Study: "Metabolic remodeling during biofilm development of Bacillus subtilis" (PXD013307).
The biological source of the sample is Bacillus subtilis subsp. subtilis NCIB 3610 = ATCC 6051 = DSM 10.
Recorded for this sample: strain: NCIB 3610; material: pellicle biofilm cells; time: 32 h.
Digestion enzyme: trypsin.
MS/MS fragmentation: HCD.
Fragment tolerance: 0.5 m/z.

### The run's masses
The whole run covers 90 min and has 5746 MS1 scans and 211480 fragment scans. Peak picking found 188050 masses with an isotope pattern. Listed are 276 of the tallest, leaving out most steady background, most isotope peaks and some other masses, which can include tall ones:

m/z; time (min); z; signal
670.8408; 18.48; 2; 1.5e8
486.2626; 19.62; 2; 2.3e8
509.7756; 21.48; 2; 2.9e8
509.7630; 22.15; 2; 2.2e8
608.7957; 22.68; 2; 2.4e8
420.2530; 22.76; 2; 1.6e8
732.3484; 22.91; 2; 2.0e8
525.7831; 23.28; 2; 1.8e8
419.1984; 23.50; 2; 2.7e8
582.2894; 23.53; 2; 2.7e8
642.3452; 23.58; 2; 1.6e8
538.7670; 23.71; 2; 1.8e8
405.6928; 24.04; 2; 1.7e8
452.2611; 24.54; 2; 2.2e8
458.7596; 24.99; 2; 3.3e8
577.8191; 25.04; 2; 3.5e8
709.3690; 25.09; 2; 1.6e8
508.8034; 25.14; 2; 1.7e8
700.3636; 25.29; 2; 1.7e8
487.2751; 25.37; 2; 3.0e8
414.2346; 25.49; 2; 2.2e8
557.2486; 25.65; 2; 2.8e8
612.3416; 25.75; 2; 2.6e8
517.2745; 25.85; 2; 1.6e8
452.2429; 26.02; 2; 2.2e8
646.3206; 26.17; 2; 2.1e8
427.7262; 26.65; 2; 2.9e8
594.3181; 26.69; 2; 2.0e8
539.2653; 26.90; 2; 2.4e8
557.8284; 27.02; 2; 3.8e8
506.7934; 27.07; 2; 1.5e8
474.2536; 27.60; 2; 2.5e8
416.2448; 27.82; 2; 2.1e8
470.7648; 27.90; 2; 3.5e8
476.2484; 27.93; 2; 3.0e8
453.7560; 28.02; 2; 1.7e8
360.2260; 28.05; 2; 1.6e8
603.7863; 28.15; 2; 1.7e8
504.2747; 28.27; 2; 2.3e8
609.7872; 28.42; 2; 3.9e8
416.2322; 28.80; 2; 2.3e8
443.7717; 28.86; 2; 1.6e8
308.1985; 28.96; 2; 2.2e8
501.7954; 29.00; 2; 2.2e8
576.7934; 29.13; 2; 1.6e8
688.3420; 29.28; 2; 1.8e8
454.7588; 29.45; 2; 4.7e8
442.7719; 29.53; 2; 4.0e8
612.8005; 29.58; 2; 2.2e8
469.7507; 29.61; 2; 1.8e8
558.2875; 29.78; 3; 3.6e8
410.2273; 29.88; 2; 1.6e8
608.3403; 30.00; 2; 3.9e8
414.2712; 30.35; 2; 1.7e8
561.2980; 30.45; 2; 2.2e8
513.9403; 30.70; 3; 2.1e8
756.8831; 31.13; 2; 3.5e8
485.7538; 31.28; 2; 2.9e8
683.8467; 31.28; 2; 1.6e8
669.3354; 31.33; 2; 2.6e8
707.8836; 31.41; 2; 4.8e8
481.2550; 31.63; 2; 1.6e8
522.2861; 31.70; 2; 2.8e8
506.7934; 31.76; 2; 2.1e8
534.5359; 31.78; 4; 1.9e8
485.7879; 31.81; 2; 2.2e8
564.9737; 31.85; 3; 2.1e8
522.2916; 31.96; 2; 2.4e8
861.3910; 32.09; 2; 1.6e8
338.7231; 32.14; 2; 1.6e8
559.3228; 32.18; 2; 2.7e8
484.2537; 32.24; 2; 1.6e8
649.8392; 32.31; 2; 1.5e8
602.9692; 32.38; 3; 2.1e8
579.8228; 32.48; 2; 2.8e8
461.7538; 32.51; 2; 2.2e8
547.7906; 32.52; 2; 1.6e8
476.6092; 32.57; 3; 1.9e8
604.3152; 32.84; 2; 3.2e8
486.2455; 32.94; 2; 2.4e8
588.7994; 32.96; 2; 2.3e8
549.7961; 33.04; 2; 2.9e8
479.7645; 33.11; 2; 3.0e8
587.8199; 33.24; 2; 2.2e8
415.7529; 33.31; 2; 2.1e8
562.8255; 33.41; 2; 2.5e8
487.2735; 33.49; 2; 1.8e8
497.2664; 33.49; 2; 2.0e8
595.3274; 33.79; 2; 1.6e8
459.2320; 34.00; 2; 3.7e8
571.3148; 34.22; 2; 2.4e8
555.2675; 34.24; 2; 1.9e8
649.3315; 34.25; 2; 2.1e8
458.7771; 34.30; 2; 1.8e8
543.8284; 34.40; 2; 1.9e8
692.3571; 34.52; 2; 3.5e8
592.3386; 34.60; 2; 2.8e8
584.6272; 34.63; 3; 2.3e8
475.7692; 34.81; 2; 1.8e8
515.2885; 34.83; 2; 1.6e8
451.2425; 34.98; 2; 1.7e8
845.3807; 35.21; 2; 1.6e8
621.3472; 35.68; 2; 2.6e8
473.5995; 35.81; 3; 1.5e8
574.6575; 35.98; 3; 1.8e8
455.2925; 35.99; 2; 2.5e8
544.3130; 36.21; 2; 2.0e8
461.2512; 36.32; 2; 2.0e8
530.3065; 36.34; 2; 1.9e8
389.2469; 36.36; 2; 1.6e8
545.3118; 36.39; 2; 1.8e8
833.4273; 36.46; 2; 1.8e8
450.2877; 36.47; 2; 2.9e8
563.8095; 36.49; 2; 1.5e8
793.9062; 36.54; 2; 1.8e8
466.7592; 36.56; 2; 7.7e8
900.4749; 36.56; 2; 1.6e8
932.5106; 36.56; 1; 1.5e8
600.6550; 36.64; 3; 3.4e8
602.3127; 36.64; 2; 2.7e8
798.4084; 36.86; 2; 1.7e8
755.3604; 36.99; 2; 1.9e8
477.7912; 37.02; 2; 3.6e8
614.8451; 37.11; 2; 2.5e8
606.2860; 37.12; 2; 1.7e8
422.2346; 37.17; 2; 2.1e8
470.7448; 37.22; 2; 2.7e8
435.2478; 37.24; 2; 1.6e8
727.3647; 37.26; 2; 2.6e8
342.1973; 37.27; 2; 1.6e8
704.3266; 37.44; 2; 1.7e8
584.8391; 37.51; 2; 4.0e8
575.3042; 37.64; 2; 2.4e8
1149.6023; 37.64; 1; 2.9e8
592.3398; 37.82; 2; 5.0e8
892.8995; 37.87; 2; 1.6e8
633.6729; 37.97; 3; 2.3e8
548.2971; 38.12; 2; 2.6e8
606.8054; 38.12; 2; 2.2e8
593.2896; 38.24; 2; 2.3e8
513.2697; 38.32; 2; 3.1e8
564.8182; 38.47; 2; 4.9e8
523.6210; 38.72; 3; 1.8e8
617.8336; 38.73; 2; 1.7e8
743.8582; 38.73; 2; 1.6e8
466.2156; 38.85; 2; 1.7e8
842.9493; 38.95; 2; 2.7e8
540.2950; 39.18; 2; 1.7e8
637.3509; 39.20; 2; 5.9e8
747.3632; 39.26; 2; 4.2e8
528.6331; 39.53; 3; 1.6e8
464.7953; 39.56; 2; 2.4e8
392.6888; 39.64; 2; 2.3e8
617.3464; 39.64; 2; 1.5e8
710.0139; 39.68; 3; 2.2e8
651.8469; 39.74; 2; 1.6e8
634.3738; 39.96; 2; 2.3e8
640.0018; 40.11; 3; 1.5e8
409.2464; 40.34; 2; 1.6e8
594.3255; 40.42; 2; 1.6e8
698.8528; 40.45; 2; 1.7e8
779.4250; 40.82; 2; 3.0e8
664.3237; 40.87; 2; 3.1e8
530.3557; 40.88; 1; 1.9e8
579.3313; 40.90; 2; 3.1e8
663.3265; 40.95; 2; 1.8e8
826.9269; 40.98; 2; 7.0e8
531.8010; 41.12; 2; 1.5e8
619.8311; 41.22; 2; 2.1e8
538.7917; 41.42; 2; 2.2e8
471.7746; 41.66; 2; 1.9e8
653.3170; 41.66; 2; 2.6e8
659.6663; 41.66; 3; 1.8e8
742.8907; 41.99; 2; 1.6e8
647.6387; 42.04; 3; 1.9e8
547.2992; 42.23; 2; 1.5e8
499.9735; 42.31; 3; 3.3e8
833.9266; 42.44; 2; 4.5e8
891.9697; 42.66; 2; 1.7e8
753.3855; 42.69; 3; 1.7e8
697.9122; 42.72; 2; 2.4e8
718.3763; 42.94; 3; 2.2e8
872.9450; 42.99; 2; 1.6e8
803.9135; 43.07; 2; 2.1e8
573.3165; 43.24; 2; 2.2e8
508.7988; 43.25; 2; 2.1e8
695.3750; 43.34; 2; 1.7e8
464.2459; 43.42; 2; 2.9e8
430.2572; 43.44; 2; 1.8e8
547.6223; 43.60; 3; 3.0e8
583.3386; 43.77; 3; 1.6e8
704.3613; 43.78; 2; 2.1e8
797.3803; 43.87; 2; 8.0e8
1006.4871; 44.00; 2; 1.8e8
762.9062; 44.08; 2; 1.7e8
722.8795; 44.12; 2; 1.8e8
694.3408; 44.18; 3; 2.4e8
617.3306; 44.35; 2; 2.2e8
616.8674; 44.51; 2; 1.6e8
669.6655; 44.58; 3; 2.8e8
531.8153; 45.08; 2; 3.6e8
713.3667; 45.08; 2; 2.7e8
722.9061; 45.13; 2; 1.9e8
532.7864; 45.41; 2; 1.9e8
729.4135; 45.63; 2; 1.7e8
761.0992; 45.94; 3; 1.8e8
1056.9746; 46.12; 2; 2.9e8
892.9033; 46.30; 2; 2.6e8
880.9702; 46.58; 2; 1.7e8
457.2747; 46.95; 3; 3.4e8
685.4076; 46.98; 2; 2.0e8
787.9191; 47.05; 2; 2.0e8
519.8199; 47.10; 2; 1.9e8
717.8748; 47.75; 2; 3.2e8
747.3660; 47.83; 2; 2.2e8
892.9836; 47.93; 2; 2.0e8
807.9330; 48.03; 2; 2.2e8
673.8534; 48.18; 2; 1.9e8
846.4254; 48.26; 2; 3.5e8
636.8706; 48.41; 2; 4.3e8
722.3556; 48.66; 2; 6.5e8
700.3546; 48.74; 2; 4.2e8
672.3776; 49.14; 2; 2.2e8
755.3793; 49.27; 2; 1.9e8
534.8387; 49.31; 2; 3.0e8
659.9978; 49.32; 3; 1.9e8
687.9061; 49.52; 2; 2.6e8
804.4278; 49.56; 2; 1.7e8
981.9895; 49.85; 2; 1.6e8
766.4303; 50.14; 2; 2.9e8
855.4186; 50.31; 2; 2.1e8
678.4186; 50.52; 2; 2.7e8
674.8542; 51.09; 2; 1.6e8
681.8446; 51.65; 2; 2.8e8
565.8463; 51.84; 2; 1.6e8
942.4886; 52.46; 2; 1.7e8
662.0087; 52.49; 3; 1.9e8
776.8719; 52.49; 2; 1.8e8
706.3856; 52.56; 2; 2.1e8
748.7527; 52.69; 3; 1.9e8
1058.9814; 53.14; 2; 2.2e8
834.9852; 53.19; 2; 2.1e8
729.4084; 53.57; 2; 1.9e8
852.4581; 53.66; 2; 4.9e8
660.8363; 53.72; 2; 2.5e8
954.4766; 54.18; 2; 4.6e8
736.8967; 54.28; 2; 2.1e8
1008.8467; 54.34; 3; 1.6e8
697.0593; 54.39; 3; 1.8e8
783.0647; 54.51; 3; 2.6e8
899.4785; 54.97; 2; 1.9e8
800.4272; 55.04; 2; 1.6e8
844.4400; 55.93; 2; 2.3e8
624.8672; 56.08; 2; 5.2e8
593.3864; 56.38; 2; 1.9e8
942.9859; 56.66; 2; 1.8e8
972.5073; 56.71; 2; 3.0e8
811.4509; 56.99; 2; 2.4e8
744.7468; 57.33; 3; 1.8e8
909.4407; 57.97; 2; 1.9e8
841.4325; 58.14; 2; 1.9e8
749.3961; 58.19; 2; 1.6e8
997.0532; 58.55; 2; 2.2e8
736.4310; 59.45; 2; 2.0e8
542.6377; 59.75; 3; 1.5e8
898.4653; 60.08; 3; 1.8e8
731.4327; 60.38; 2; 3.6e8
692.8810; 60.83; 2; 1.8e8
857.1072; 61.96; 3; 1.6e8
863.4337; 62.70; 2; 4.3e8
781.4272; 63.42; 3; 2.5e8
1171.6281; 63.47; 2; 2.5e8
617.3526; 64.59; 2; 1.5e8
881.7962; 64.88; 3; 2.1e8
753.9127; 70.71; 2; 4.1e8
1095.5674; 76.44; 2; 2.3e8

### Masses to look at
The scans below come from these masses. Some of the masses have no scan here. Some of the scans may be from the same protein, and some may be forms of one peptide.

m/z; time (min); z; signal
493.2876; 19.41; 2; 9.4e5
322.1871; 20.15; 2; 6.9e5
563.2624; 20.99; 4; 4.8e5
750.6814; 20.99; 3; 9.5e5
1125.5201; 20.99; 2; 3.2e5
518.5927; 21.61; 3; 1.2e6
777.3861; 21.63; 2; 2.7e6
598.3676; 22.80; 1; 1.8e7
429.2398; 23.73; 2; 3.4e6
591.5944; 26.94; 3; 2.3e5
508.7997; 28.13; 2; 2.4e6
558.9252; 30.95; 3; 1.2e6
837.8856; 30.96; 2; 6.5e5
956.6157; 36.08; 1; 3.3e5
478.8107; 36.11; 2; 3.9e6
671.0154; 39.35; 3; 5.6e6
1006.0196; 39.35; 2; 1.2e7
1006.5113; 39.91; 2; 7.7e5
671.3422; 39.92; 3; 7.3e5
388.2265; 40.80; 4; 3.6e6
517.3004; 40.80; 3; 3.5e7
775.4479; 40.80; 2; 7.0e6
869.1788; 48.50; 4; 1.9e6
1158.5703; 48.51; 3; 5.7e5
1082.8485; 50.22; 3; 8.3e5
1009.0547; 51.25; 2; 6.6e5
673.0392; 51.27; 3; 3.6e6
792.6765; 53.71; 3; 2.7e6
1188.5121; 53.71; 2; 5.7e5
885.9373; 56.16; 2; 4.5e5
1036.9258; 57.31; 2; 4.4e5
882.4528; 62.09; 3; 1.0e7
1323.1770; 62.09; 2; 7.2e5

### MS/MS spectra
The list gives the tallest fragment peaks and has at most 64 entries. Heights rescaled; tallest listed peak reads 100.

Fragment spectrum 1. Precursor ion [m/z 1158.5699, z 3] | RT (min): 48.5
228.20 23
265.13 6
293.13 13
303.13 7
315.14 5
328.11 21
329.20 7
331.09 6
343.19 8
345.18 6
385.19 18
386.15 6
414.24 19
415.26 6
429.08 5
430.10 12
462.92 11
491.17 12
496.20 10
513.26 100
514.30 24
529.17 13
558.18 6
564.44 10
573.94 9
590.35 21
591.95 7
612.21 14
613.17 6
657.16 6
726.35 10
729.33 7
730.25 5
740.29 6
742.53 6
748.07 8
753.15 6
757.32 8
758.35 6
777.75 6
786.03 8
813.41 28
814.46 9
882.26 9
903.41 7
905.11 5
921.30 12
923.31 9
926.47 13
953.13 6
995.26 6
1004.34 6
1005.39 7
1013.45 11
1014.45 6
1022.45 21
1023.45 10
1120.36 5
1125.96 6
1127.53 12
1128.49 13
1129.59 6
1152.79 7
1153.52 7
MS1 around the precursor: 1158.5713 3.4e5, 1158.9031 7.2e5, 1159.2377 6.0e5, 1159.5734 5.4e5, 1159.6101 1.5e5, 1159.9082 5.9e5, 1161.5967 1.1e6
Best match: VKWDQTYTPDDYVYEISQDNSLSNVPLRK
Conf.: very high
Peak annotations: {"b2+": 228.20, "b4++": 265.13, "y2+": 303.13, "b3+": 414.24, "b3+ M+1": 415.26, "y4-NH3+": 496.20, "y4+": 513.26, "y4+ M+1": 514.30, "b4+": 529.17, "y10++": 564.44, "y5+": 612.21, "y5+ M+1": 613.17, "b5+": 657.16, "y6+": 726.35, "y13++": 729.33, "b6-H2O+": 740.29, "y14++": 786.03, "y7+": 813.41, "y7+ M+1": 814.46, "b7-H2O+": 903.41, "b7+": 921.30, "y8+": 926.47, "b8-H2O+": 1004.34, "b8-NH3+": 1005.39, "y9+": 1013.45, "y9+ M+1": 1014.45, "b8+": 1022.45, "b8+ M+1": 1023.45, "y10+": 1127.53}

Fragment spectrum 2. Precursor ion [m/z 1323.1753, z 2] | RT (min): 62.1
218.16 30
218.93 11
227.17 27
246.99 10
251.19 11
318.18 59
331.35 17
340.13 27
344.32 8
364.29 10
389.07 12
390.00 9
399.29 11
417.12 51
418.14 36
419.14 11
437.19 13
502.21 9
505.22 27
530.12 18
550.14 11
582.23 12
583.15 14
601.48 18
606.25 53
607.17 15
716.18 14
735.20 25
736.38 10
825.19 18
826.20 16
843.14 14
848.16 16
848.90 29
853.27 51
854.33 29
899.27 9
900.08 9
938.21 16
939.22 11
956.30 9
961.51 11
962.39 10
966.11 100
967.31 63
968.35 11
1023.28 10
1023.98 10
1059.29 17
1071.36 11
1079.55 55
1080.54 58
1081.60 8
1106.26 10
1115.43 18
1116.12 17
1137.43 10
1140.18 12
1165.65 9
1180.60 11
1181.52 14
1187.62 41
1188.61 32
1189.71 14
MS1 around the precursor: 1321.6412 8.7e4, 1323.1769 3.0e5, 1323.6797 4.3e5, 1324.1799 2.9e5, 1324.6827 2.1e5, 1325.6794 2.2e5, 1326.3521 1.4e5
Best match: DMAVLADHLITDYPEILETSSIAK
Conf.: very high
Peak annotations: {"y2+": 218.16, "b2+": 246.99, "b3+": 318.18, "y3+": 331.35, "a4+": 389.07, "b4+": 417.12, "a5+": 502.21, "y5+": 505.22, "b5+": 530.12, "b6-H2O+": 583.15, "b6+": 601.48, "y6+": 606.25, "y6+ M+1": 607.17, "b7+": 716.18, "y7+": 735.20, "y7+ M+1": 736.38, "a8+": 825.19, "b8+": 853.27, "b8+ M+1": 854.33, "y9+": 961.51, "b10+": 1079.55, "b11+": 1180.60, "y11+": 1187.62, "y11+ M+1": 1188.61}

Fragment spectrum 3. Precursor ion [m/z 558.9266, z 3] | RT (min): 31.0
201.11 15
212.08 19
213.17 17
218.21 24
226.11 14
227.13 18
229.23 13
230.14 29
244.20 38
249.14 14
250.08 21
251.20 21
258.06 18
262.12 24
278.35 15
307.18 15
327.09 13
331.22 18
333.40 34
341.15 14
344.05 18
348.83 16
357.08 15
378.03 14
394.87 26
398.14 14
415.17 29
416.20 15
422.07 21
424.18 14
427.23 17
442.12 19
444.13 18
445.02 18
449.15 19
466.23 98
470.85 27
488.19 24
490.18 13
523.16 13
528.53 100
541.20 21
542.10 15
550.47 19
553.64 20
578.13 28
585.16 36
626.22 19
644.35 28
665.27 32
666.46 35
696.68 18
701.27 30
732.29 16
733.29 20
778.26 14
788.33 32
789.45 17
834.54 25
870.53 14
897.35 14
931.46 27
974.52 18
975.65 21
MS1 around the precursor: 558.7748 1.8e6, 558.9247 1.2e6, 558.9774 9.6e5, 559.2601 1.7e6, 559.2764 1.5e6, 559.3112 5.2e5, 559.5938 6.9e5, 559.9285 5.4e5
Best match: DNNYLDDEHEVIAK
Conf.: very high
Peak annotations: {"y2-NH3+": 201.11, "b2-H2O+": 212.08, "y2+": 218.21, "b2+": 230.14, "b3-NH3+": 327.09, "y3+": 331.22, "b3+": 344.05, "y8++": 470.85, "b8++ or b4-NH3+": 490.18, "y9++": 528.53, "y10++": 585.16, "y11++": 666.46}

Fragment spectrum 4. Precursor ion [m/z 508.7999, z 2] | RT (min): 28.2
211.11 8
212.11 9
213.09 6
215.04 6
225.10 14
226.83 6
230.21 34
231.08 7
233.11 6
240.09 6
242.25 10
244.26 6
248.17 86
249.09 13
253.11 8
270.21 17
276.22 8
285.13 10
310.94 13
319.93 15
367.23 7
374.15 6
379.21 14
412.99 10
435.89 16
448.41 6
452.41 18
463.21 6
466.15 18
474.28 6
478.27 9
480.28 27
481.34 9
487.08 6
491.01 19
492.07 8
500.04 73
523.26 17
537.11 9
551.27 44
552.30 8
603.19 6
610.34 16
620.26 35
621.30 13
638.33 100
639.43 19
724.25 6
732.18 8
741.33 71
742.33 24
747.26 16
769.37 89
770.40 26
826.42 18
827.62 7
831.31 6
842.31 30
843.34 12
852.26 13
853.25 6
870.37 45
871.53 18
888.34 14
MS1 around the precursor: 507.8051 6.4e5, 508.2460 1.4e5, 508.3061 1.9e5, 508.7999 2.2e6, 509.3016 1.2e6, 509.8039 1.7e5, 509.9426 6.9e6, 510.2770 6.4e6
Best match: RLPIASMTK
Conf.: very high
Peak annotations: {"y2+": 248.17, "b2-NH3+": 253.11, "b2+": 270.21, "b3+": 367.23, "y7++": 374.15, "y3+": 379.21, "b4-NH3+": 463.21, "y4+": 466.15, "b4+": 480.28, "b4+ M+1": 481.34, "parent-H2O++": 500.04, "a5+": 523.26, "y5+": 537.11, "b5+": 551.27, "b5+ M+1": 552.30, "a6+": 610.34, "b6-H2O+": 620.26, "b6+": 638.33, "b6+ M+1": 639.43, "y7+": 747.26, "b7+": 769.37, "b7+ M+1": 770.40, "b8+": 870.37, "b8+ M+1": 871.53}

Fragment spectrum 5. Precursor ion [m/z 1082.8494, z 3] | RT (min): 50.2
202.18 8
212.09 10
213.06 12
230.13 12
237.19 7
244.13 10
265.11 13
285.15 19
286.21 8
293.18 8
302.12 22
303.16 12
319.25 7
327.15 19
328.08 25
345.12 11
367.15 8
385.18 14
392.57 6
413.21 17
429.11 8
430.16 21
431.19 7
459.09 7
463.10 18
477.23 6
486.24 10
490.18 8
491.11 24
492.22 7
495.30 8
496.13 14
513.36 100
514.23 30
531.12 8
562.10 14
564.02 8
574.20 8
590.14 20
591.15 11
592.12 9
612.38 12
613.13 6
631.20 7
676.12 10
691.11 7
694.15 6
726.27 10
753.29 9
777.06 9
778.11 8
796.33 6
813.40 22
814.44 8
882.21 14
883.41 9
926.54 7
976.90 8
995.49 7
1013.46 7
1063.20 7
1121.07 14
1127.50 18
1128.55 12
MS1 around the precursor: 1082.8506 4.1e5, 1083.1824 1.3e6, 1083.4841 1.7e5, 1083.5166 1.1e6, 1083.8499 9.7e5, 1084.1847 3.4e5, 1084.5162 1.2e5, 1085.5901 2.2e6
Compared with scan 1, the neutral mass is about 227.16 Da lighter. The peaks in common include that scan's y2+, y4+, y5+, y7+, y8+, y9+ and y10+. Moved by the same mass: that scan's b4+ to 302.12 (b2+ here), b5+ to 430.16 (b3+ here), b7+ to 694.15 (b5+ here).
Best match: WDQTYTPDDYVYEISQDNSLSNVPLRK
Conf.: very high
Peak annotations: {"y2-H2O+": 285.15, "b2+": 302.12, "y2+": 303.16, "b3+": 430.16, "b3+ M+1": 431.19, "y4-H2O+": 495.30, "y4+": 513.36, "y4+ M+1": 514.23, "b4+": 531.12, "y5+": 612.38, "b5+": 694.15, "y14-H2O++": 777.06, "y7-NH3+": 796.33, "y7+": 813.40, "y7+ M+1": 814.44, "y8+": 926.54, "y9-H2O+": 995.49, "y9+": 1013.46, "y18++": 1063.20, "y10+": 1127.50, "y10+ M+1": 1128.55}

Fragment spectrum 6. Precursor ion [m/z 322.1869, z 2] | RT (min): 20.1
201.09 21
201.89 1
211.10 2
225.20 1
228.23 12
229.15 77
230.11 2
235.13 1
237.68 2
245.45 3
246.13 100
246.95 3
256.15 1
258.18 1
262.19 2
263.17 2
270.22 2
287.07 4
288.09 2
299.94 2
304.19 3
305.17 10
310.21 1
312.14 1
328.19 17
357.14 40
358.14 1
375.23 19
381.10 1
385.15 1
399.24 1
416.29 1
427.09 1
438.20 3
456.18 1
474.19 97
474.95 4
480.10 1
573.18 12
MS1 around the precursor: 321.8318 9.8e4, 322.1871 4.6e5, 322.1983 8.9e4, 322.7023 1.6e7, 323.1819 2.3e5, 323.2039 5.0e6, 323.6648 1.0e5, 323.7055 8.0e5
Best match: no confident match

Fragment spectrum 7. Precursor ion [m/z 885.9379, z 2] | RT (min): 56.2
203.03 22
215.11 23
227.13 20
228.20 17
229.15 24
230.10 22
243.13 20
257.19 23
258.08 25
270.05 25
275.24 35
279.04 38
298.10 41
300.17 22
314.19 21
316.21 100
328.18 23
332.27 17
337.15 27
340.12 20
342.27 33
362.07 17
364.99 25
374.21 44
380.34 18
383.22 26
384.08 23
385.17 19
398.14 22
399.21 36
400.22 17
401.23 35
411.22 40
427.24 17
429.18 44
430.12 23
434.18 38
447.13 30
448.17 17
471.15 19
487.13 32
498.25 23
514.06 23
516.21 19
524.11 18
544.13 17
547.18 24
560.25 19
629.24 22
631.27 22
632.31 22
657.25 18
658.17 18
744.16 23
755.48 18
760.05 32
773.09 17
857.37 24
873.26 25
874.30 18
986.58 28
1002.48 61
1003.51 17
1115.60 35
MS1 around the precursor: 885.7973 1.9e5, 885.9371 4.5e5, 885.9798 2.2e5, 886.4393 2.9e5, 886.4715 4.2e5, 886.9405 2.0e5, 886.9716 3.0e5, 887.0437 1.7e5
Best match: M[Oxidation]MTEYLLLEAIDQGK
Conf.: low
Runners-up: MM[Oxidation]TEYLLLEAIDQGK [low]
Peak annotations under the best match: {"b2+": 279.04, "y3-H2O+": 314.19, "y3+": 332.27, "b3-H2O+": 362.07, "y4+": 447.13, "y5+": 560.25, "y6+": 631.27, "y7+": 760.05, "y8+": 873.26, "y8+ M+1": 874.30, "y9+": 986.58}

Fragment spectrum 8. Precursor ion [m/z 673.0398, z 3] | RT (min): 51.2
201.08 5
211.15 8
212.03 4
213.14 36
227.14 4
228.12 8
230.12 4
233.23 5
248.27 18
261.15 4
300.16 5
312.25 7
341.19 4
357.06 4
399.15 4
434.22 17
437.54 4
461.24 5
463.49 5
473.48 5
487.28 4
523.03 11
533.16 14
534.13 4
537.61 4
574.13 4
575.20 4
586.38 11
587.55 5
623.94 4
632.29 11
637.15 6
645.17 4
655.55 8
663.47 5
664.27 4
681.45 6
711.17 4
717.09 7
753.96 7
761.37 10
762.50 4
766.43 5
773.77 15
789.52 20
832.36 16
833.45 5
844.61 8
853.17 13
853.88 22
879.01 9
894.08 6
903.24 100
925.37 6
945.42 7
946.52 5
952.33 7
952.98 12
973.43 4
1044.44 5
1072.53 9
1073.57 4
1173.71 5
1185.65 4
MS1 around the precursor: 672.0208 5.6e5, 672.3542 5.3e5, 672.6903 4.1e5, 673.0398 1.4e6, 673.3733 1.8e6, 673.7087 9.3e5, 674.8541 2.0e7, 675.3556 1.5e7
Best match: IVVQAEREFLAEVVGETK
Conf.: very high
Peak annotations: {"b2+": 213.14, "y2-H2O+": 230.12, "y2+": 248.27, "b3+": 312.25, "y4+": 434.22, "y5+": 533.16, "y5+ M+1": 534.13, "y6+": 632.29, "y13++": 753.96, "y7+": 761.37, "y7+ M+1": 762.50, "y14++": 789.52, "y8+": 832.36, "y8+ M+1": 833.45, "y15++": 853.88, "y16++": 903.24, "y9+": 945.42, "y9+ M+1": 946.52, "y17++": 952.98, "b9+": 1072.53, "b9+ M+1": 1073.57, "b10+": 1185.65}

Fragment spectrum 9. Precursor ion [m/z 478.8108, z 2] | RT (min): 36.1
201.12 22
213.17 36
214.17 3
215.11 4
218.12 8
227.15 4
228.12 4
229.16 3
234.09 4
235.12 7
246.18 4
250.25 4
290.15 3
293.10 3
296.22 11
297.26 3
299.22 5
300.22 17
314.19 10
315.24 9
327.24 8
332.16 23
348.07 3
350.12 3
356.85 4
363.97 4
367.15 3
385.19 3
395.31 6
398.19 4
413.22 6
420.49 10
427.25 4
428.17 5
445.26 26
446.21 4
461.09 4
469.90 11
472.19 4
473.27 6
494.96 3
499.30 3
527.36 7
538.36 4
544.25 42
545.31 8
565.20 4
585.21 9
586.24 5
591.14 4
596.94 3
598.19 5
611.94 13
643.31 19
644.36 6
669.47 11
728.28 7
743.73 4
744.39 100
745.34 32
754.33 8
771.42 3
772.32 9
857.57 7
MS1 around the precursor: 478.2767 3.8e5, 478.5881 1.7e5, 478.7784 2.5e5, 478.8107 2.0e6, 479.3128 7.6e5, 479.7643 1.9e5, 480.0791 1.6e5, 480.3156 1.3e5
Best match: VITVVLNAK
Conf.: very high
Peak annotations: {"y2-NH3+": 201.12, "b2+": 213.17, "y2+": 218.12, "b3-H2O+": 296.22, "b3+": 314.19, "y3+": 332.16, "b4-H2O+": 395.31, "b4+": 413.22, "y8-H2O++": 420.49, "y4-H2O+": 427.25, "y4+": 445.26, "y4+ M+1": 446.21, "parent-H2O++": 469.90, "y5-NH3+": 527.36, "y5+": 544.25, "y5+ M+1": 545.31, "y6+": 643.31, "y6+ M+1": 644.36, "y7+": 744.39, "y7+ M+1": 745.34, "y8+": 857.57}

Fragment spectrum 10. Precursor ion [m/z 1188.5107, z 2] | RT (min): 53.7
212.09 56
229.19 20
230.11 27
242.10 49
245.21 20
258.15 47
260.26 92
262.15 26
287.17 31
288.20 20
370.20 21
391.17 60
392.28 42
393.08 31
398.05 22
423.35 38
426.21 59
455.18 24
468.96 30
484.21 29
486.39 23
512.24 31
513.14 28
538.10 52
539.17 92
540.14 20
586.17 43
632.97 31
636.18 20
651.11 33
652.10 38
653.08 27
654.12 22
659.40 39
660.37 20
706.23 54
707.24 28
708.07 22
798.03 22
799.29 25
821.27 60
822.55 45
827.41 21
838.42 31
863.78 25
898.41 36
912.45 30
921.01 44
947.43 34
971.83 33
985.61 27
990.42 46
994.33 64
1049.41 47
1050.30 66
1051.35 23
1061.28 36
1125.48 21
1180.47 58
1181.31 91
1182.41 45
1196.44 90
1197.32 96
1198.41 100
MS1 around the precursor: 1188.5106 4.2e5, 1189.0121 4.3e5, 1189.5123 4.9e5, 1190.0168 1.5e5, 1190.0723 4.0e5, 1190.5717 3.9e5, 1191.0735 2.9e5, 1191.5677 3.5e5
Best match: FREGTDDEMDMPNWNFMLK
Conf.: very high
Peak annotations: {"y2-H2O+": 242.10, "y2+": 260.26, "y3+": 391.17, "y4+": 538.10, "b6+": 706.23, "b6+ M+1": 707.24, "b7+": 821.27, "y6+": 838.42, "y8+": 1049.41, "y9+": 1180.47, "b10+": 1196.44}

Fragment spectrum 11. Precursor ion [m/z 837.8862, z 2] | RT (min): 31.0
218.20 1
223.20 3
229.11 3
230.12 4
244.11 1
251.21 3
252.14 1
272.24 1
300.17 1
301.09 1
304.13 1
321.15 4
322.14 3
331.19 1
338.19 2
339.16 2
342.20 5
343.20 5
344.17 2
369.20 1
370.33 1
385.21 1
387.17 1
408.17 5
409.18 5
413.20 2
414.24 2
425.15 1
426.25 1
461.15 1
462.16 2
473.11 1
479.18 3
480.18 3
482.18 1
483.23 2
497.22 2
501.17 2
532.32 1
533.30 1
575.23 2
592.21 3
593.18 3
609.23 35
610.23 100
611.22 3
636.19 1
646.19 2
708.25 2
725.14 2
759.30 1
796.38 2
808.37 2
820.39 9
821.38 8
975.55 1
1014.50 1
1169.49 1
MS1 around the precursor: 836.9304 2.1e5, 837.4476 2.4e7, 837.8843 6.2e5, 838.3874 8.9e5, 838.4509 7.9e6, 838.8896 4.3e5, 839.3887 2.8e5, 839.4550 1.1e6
Best match: DNNYLDDEHEVIAK
Conf.: high
Peak annotations: {"b2+": 230.12, "a4+": 479.18, "a5+": 592.21}

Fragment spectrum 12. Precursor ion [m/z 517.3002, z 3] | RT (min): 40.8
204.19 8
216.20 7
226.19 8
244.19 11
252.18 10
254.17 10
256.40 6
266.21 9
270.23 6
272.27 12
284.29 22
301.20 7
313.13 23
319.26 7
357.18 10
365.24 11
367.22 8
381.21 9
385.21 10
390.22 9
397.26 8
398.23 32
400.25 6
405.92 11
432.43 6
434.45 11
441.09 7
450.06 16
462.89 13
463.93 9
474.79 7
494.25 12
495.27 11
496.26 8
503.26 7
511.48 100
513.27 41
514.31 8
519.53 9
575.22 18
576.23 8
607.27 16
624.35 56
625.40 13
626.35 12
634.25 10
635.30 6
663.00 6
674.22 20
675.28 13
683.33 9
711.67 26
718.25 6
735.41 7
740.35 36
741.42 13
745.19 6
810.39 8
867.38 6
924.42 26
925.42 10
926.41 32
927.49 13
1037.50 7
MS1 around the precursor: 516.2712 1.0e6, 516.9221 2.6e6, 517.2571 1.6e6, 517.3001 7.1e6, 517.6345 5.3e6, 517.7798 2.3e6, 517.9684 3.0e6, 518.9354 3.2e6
Best match: KPSSILGGWIINHK
Conf.: very high
Peak annotations: {"b2+": 226.19, "y2-H2O+": 266.21, "b3+": 313.13, "y3+": 398.23, "b4+": 400.25, "y6++": 405.92, "y7++": 434.45, "y8++": 462.89, "y4-NH3+": 494.25, "b5+": 513.27, "b5+ M+1": 514.31, "y9++": 519.53, "y5+": 624.35, "y5+ M+1": 625.40, "y12++": 663.00, "b7+": 683.33, "y13++": 711.67, "b8+": 740.35, "b8+ M+1": 741.42, "y6+": 810.39, "y7+": 867.38, "y8+": 924.42, "y8+ M+1": 925.42, "b9+": 926.41, "b9+ M+1": 927.49, "y9+": 1037.50}

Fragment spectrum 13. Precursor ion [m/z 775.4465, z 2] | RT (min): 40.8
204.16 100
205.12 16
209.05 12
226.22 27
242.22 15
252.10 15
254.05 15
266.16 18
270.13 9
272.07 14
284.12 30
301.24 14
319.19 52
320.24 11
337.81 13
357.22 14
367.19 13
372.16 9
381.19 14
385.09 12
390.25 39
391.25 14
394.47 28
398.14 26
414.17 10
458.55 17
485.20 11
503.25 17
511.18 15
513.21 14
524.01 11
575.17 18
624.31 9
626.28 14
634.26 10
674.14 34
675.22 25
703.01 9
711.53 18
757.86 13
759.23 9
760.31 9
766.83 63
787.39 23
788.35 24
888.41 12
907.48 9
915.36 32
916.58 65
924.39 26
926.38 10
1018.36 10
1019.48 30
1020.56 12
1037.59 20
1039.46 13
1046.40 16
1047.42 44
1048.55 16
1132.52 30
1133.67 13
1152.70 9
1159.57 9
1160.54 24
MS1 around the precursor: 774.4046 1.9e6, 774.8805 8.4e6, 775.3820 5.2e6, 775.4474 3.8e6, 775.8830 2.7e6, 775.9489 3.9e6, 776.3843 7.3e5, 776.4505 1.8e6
Same neutral mass as scan 12, in a different charge state and at about the same time. Shared peaks include scan 12's b2+, b5+, b9+, y3+, y5+, y8+, y9+ and y13++.
Best match: KPSSILGGWIINHK
Conf.: very high
Peak annotations: {"b2-NH3+": 209.05, "b2+": 226.22, "y2-H2O+": 266.16, "y2+": 284.12, "a4+": 372.16, "y3-NH3+": 381.19, "y3+": 398.14, "a5+": 485.20, "y4+": 511.18, "b5+": 513.21, "y5+": 624.31, "b6+": 626.28, "y13++": 711.53, "parent-H2O++": 766.83, "y8-NH3+": 907.48, "y8+": 924.39, "b9+": 926.38, "y9+": 1037.59, "b10+": 1039.46, "b11+": 1152.70}

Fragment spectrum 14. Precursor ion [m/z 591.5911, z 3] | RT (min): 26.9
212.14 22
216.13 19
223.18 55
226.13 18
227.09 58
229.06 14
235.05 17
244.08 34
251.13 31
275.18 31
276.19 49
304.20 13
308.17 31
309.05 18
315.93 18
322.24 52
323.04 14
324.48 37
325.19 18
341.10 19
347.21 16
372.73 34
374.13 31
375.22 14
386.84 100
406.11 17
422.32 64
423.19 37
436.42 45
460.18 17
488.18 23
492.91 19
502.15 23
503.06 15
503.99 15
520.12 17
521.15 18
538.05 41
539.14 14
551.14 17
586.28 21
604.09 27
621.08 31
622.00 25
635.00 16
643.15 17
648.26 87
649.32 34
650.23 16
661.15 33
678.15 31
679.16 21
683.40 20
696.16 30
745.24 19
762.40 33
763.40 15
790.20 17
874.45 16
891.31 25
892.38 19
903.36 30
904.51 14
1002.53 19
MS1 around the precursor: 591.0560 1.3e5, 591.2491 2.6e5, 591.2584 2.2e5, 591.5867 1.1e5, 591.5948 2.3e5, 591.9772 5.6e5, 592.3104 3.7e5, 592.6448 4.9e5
Best match: unidentified

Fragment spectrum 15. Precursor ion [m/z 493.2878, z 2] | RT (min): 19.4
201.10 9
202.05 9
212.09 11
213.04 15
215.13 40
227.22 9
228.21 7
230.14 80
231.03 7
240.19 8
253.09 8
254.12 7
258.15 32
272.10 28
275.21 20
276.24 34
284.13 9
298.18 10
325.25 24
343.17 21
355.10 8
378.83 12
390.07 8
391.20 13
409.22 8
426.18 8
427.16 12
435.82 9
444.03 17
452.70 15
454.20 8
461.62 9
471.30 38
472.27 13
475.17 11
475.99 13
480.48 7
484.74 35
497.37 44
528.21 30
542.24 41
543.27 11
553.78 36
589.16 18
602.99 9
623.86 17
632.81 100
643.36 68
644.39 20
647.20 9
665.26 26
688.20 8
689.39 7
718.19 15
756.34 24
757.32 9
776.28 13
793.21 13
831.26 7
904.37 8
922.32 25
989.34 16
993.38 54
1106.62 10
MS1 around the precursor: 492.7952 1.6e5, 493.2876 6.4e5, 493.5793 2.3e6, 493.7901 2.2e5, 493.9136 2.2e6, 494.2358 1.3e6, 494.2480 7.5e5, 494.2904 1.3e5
Best match: DNLTAPVKK
Conf.: very high
Peak annotations: {"a2+": 202.05, "b2-H2O+": 212.09, "b2-NH3+": 213.04, "b2+": 230.14, "y2+": 275.21, "b3-H2O+": 325.25, "b3+": 343.17, "y7++": 378.83, "b4-H2O+": 426.18, "b4-NH3+": 427.16, "y8++": 435.82, "b4+": 444.03, "y4-NH3+": 454.20, "y4+": 471.30, "y4+ M+1": 472.27, "parent-H2O++": 484.74, "y5+": 542.24, "y5+ M+1": 543.27, "y6+": 643.36, "y6+ M+1": 644.39, "y7+": 756.34, "y7+ M+1": 757.32}

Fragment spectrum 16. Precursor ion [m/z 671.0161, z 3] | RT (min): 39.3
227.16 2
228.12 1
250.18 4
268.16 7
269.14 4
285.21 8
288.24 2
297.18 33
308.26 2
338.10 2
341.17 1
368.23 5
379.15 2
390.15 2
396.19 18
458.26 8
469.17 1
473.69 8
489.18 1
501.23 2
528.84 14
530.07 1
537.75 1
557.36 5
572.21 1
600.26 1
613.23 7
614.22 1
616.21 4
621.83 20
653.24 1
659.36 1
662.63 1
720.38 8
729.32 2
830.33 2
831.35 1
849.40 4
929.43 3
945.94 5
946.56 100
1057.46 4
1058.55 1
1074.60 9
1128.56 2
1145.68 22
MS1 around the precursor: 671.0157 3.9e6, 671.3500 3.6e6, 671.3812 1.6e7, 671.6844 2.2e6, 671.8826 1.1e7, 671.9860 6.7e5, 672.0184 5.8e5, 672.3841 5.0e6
Best match: VLQQPNC[Carbamidomethyl]LEVTISPNGNK
Conf.: high
Peak annotations: {"y6+": 616.21, "y8+": 830.33, "y8+ M+1": 831.35, "y9+": 929.43}

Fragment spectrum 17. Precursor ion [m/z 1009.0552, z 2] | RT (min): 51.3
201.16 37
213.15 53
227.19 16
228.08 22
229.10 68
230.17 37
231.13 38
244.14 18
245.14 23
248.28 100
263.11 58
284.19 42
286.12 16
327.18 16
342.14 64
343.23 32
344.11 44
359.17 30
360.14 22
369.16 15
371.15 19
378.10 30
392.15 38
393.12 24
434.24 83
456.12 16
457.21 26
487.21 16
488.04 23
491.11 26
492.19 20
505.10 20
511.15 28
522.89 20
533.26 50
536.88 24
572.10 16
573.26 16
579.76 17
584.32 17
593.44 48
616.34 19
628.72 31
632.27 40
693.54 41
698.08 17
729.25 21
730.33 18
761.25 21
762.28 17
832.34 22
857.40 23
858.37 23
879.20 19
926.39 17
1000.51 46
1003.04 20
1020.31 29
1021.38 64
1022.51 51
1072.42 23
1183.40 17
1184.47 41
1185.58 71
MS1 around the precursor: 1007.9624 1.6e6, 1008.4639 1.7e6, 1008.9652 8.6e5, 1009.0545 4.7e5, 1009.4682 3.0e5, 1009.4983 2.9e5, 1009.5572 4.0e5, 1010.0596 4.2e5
Same neutral mass as scan 8, at another charge and at about the same time. Shared peaks include scan 8's b9+, b10+, y2+, y4+, y5+, y6+, y7+ and y8+.
Best match: IVVQAEREFLAEVVGETK
Conf.: very high
Peak annotations: {"b2+": 213.15, "y2-NH3+": 231.13, "y2+": 248.28, "a3+": 284.19, "y3-H2O+": 359.17, "y4+": 434.24, "y5+": 533.26, "b9++": 536.88, "b10++": 593.44, "y6+": 632.27, "b12++": 693.54, "y7+": 761.25, "y8+": 832.34, "parent-H2O++": 1000.51, "b9+": 1072.42, "b10+": 1185.58}

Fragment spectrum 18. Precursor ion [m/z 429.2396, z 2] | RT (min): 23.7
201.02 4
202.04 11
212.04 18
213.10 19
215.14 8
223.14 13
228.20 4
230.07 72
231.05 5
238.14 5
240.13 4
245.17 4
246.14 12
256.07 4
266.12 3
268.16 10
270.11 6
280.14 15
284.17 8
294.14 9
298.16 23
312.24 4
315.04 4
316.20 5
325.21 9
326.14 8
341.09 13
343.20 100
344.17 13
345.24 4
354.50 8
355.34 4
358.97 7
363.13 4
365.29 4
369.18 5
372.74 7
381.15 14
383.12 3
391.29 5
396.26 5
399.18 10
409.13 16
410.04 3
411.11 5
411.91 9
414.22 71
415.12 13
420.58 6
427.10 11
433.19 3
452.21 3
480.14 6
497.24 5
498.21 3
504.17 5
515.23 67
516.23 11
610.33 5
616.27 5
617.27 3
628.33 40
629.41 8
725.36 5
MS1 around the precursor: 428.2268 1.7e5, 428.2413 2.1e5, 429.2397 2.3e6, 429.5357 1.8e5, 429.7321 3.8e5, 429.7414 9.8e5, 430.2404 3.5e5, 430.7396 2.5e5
Compared with scan 15, this peptide measures about 128.10 Da lighter. Recurring here: scan 15's b2+. Shifted by that mass: that scan's y4+ to 343.20 (y3+ here), y5+ to 414.22 (y4+ here), y6+ to 515.23 (y5+ here), y7+ to 628.33 (y6+ here).
Best match: DNLTAPVK
Conf.: very high
Peak annotations: {"a2+": 202.04, "b2-H2O+": 212.04, "b2-NH3+": 213.10, "b2+": 230.07, "y2+": 246.14, "y3-H2O+ or b3-H2O+": 325.21, "y3+": 343.20, "y4+": 414.22, "y4+ M+1": 415.12, "b4-NH3+": 427.10, "y5+": 515.23, "y5+ M+1": 516.23, "y6-H2O+": 610.33, "y6+": 628.33, "y6+ M+1": 629.41, "y7-NH3+": 725.36}

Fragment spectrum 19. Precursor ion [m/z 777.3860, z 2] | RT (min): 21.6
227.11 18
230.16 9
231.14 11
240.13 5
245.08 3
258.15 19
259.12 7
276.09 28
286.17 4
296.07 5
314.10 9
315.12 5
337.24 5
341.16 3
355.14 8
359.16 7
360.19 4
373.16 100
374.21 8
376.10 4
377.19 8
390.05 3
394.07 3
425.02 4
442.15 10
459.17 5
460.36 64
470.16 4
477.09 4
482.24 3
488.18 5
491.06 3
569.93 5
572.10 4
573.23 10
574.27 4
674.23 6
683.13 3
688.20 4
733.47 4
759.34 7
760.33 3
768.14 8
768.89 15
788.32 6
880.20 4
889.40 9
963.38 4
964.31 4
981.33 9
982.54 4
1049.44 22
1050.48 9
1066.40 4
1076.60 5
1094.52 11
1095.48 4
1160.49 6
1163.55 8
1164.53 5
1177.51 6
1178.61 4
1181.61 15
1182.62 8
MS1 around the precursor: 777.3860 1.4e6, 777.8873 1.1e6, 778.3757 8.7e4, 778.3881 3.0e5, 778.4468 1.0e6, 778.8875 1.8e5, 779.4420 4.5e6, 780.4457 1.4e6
Best match: KFTQC[Carbamidomethyl]TNTISPEK
Conf.: very high
Peak annotations: {"b2-H2O+": 258.15, "y2+ or b2+": 276.09, "y3-H2O+": 355.14, "b3-H2O+": 359.16, "y3+": 373.16, "y3+ M+1": 374.21, "b3+": 377.19, "y4-H2O+": 442.15, "y4+": 460.36, "b4-NH3+": 488.18, "y5+": 573.23, "y5+ M+1": 574.27, "y6+": 674.23, "parent-H2O++": 768.14, "y7+": 788.32, "b7+": 880.20, "y8+": 889.40, "b8-H2O+": 963.38, "b8+": 981.33, "y9+": 1049.44, "y9+ M+1": 1050.48, "b9-H2O+": 1076.60, "b9+": 1094.52, "b9+ M+1": 1095.48, "y10-NH3+": 1160.49, "b10-H2O+": 1163.55, "y10+": 1177.51, "y10+ M+1": 1178.61, "b10+": 1181.61, "b10+ M+1": 1182.62}

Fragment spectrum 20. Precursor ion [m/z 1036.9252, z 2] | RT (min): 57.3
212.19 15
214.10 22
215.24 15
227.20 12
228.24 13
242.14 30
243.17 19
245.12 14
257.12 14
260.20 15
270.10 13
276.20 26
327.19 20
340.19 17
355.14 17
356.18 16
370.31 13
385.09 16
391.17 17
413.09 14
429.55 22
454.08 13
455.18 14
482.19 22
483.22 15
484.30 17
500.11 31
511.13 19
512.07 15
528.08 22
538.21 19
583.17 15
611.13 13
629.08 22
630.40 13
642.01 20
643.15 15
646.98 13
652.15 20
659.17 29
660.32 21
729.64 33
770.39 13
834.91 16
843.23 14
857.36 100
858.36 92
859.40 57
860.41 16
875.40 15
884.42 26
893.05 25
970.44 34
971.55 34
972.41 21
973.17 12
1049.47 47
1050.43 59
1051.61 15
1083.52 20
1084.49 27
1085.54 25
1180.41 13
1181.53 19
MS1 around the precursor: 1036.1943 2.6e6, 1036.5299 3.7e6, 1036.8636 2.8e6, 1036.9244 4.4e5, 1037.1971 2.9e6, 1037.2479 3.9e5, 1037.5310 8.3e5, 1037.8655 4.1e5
Relative to scan 10, the neutral mass is about 303.17 Da lighter. Shared peaks include that scan's y3+, y4+, y8+ and y9+.
Best match: EGTDDEMDMPNWNFMLK
Conf.: very high
Peak annotations: {"y2-H2O+": 242.14, "y2+ or a3+": 260.20, "b3-H2O+": 270.10, "b4-H2O+": 385.09, "y3+": 391.17, "b5-H2O+": 500.11, "y4+": 538.21, "b6-H2O+": 629.08, "y5+": 652.15, "b8-H2O+": 875.40, "y8+": 1049.47, "y9+": 1180.41}

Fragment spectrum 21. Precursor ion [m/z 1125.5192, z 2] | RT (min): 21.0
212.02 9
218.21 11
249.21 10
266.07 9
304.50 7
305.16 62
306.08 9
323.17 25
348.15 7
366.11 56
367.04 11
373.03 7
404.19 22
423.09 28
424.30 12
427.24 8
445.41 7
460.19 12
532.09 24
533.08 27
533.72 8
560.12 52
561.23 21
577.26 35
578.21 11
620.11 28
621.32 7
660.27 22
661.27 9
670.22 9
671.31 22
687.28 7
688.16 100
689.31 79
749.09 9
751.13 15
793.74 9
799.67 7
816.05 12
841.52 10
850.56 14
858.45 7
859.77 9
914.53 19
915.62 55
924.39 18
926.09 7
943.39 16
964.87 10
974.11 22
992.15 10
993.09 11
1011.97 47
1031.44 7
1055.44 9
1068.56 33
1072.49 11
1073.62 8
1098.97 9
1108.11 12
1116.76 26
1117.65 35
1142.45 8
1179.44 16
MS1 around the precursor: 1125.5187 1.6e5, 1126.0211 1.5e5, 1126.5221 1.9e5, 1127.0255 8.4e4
Best match: DLHGHQPEGTSVNEESEVSAK
Conf.: very high
Peak annotations: {"y2+": 218.21, "y3+": 305.16, "b3-H2O+": 348.15, "b3+": 366.11, "b3+ M+1": 367.04, "y4+": 404.19, "b4+": 423.09, "a5+": 532.09, "y5+": 533.08, "b5+": 560.12, "b5+ M+1": 561.23, "y6+": 620.11, "a6+": 660.27, "b6-H2O+": 670.22, "b6-NH3+": 671.31, "b6+": 688.16, "y7+": 749.09, "y17++ or b8+": 914.53, "a9+": 943.39, "y9+": 992.15, "b10-NH3+": 1055.44, "b10+": 1072.49, "b10+ M+1": 1073.62, "b11-NH3+": 1142.45}

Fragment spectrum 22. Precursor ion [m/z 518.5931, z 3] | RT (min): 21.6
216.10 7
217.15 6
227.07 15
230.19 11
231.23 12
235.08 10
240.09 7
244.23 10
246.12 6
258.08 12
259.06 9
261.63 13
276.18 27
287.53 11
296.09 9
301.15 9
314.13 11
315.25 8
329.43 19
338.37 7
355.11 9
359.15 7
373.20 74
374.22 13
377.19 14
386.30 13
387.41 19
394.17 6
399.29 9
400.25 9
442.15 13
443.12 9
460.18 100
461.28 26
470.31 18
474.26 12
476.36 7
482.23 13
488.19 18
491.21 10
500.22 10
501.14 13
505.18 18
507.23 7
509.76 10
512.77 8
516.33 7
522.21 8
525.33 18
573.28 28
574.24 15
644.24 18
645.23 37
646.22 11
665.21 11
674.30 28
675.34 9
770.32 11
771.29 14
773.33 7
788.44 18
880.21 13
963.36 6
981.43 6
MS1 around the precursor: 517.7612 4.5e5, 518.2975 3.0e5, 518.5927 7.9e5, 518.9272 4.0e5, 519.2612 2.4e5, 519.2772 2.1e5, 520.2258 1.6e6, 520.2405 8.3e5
Same neutral mass as scan 19, at another charge and at about the same time. Recurring here: scan 19's b3+, b8+, y3+, y4+, y5+, y6+ and y7+.
Best match: KFTQC[Carbamidomethyl]TNTISPEK
Conf.: very high
Peak annotations: {"b2-H2O+ or y2-H2O+": 258.08, "b2+ or y2+": 276.18, "b3-H2O+": 359.15, "y3+": 373.20, "y3+ M+1": 374.22, "b3+": 377.19, "y4-H2O+": 442.15, "y4+": 460.18, "y4+ M+1": 461.28, "b8-H2O++": 482.23, "b4-NH3+": 488.19, "b8++": 491.21, "b4+": 505.18, "parent-H2O+++": 512.77, "y9-H2O++": 516.33, "y9++": 525.33, "y5+": 573.28, "b5+": 665.21, "y6+": 674.30, "y6+ M+1": 675.34, "y7+": 788.44, "b8-H2O+": 963.36, "b8+": 981.43}

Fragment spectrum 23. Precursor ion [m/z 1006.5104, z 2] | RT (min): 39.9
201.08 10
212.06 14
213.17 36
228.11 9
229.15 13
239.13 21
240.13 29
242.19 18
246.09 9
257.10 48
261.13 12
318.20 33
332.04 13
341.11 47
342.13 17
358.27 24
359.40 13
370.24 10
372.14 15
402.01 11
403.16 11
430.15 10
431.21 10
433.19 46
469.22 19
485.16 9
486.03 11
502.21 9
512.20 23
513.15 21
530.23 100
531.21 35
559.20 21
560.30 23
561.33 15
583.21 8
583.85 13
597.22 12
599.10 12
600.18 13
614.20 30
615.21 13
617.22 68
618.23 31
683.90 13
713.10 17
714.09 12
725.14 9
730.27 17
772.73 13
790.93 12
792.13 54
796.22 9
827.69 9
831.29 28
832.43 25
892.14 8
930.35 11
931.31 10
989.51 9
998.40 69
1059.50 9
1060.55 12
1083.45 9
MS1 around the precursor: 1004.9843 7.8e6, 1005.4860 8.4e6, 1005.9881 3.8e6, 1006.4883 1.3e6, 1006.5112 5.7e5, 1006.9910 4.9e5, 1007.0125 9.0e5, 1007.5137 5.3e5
Best match: VLQQPNC[Carbamidomethyl]LEVTISPN[Deamidated]GNK
Conf.: high
Peak annotations: {"b2+": 213.17, "y2+": 261.13, "y3+": 318.20, "b3+": 341.11, "y4+": 433.19, "b4+": 469.22, "y5-H2O+": 512.20, "y5+": 530.23, "y5+ M+1": 531.21, "y6-NH3+": 600.18, "y6+": 617.22, "y6+ M+1": 618.23, "y7+": 730.27, "y8+": 831.29, "y9+": 930.35, "parent-NH3++": 998.40, "y10+": 1059.50}

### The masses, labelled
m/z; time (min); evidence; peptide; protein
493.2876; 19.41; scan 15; DNLTAPVKK; dacA
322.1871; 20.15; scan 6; not assigned; -
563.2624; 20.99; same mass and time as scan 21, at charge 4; DLHGHQPEGTSVNEESEVSAK; dacA
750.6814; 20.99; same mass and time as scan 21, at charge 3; DLHGHQPEGTSVNEESEVSAK; dacA
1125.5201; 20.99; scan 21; DLHGHQPEGTSVNEESEVSAK; dacA
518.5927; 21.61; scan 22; KFTQC[Carbamidomethyl]TNTISPEK; cotE
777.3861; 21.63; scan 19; KFTQC[Carbamidomethyl]TNTISPEK; cotE
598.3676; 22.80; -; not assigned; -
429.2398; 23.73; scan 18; DNLTAPVK; dacA
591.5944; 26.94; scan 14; not assigned; -
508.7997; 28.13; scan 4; RLPIASMTK; dacA
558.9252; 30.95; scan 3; DNNYLDDEHEVIAK; cotE
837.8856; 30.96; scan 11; DNNYLDDEHEVIAK; cotE
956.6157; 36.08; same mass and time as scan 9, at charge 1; VITVVLNAK; dacA
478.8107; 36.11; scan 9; VITVVLNAK; dacA
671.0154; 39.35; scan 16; VLQQPNC[Carbamidomethyl]LEVTISPNGNK; cotE
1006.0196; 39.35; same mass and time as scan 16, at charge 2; VLQQPNC[Carbamidomethyl]LEVTISPNGNK; cotE
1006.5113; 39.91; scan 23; VLQQPNC[Carbamidomethyl]LEVTISPN[Deamidated]GNK; cotE
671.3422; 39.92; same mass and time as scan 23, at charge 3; VLQQPNC[Carbamidomethyl]LEVTISPN[Deamidated]GNK; cotE
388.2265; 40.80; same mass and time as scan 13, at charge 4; KPSSILGGWIINHK; cotE
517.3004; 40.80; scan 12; KPSSILGGWIINHK; cotE
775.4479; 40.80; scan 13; KPSSILGGWIINHK; cotE
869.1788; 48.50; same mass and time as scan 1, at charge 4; VKWDQTYTPDDYVYEISQDNSLSNVPLRK; dacA
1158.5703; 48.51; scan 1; VKWDQTYTPDDYVYEISQDNSLSNVPLRK; dacA
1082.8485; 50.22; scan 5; WDQTYTPDDYVYEISQDNSLSNVPLRK; dacA
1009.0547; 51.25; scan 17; IVVQAEREFLAEVVGETK; cotE
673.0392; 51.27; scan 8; IVVQAEREFLAEVVGETK; cotE
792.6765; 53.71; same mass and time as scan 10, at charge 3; FREGTDDEMDMPNWNFMLK; dacA
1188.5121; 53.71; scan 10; FREGTDDEMDMPNWNFMLK; dacA
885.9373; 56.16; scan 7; M[Oxidation]MTEYLLLEAIDQGK (site uncertain); dacA
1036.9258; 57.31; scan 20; EGTDDEMDMPNWNFMLK; dacA
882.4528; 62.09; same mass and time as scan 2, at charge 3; DMAVLADHLITDYPEILETSSIAK; dacA
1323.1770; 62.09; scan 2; DMAVLADHLITDYPEILETSSIAK; dacA

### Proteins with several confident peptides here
- Scans 1, 2, 4, 5, 7, 9, 10, 15, 18, 20 and 21: 11 peptides of D-alanyl-D-alanine carboxypeptidase DacA (dacA, P08750). These scans cover residues 62-114, 178-222, 225-243, 280-288 and 367-375 of its 443 residues.
- Scans 3, 8, 11, 12, 13, 16, 17, 19, 22 and 23: 5 peptides of Spore coat protein E (cotE, P14016). These scans cover residues 18-44 and 93-142 of its 181 residues.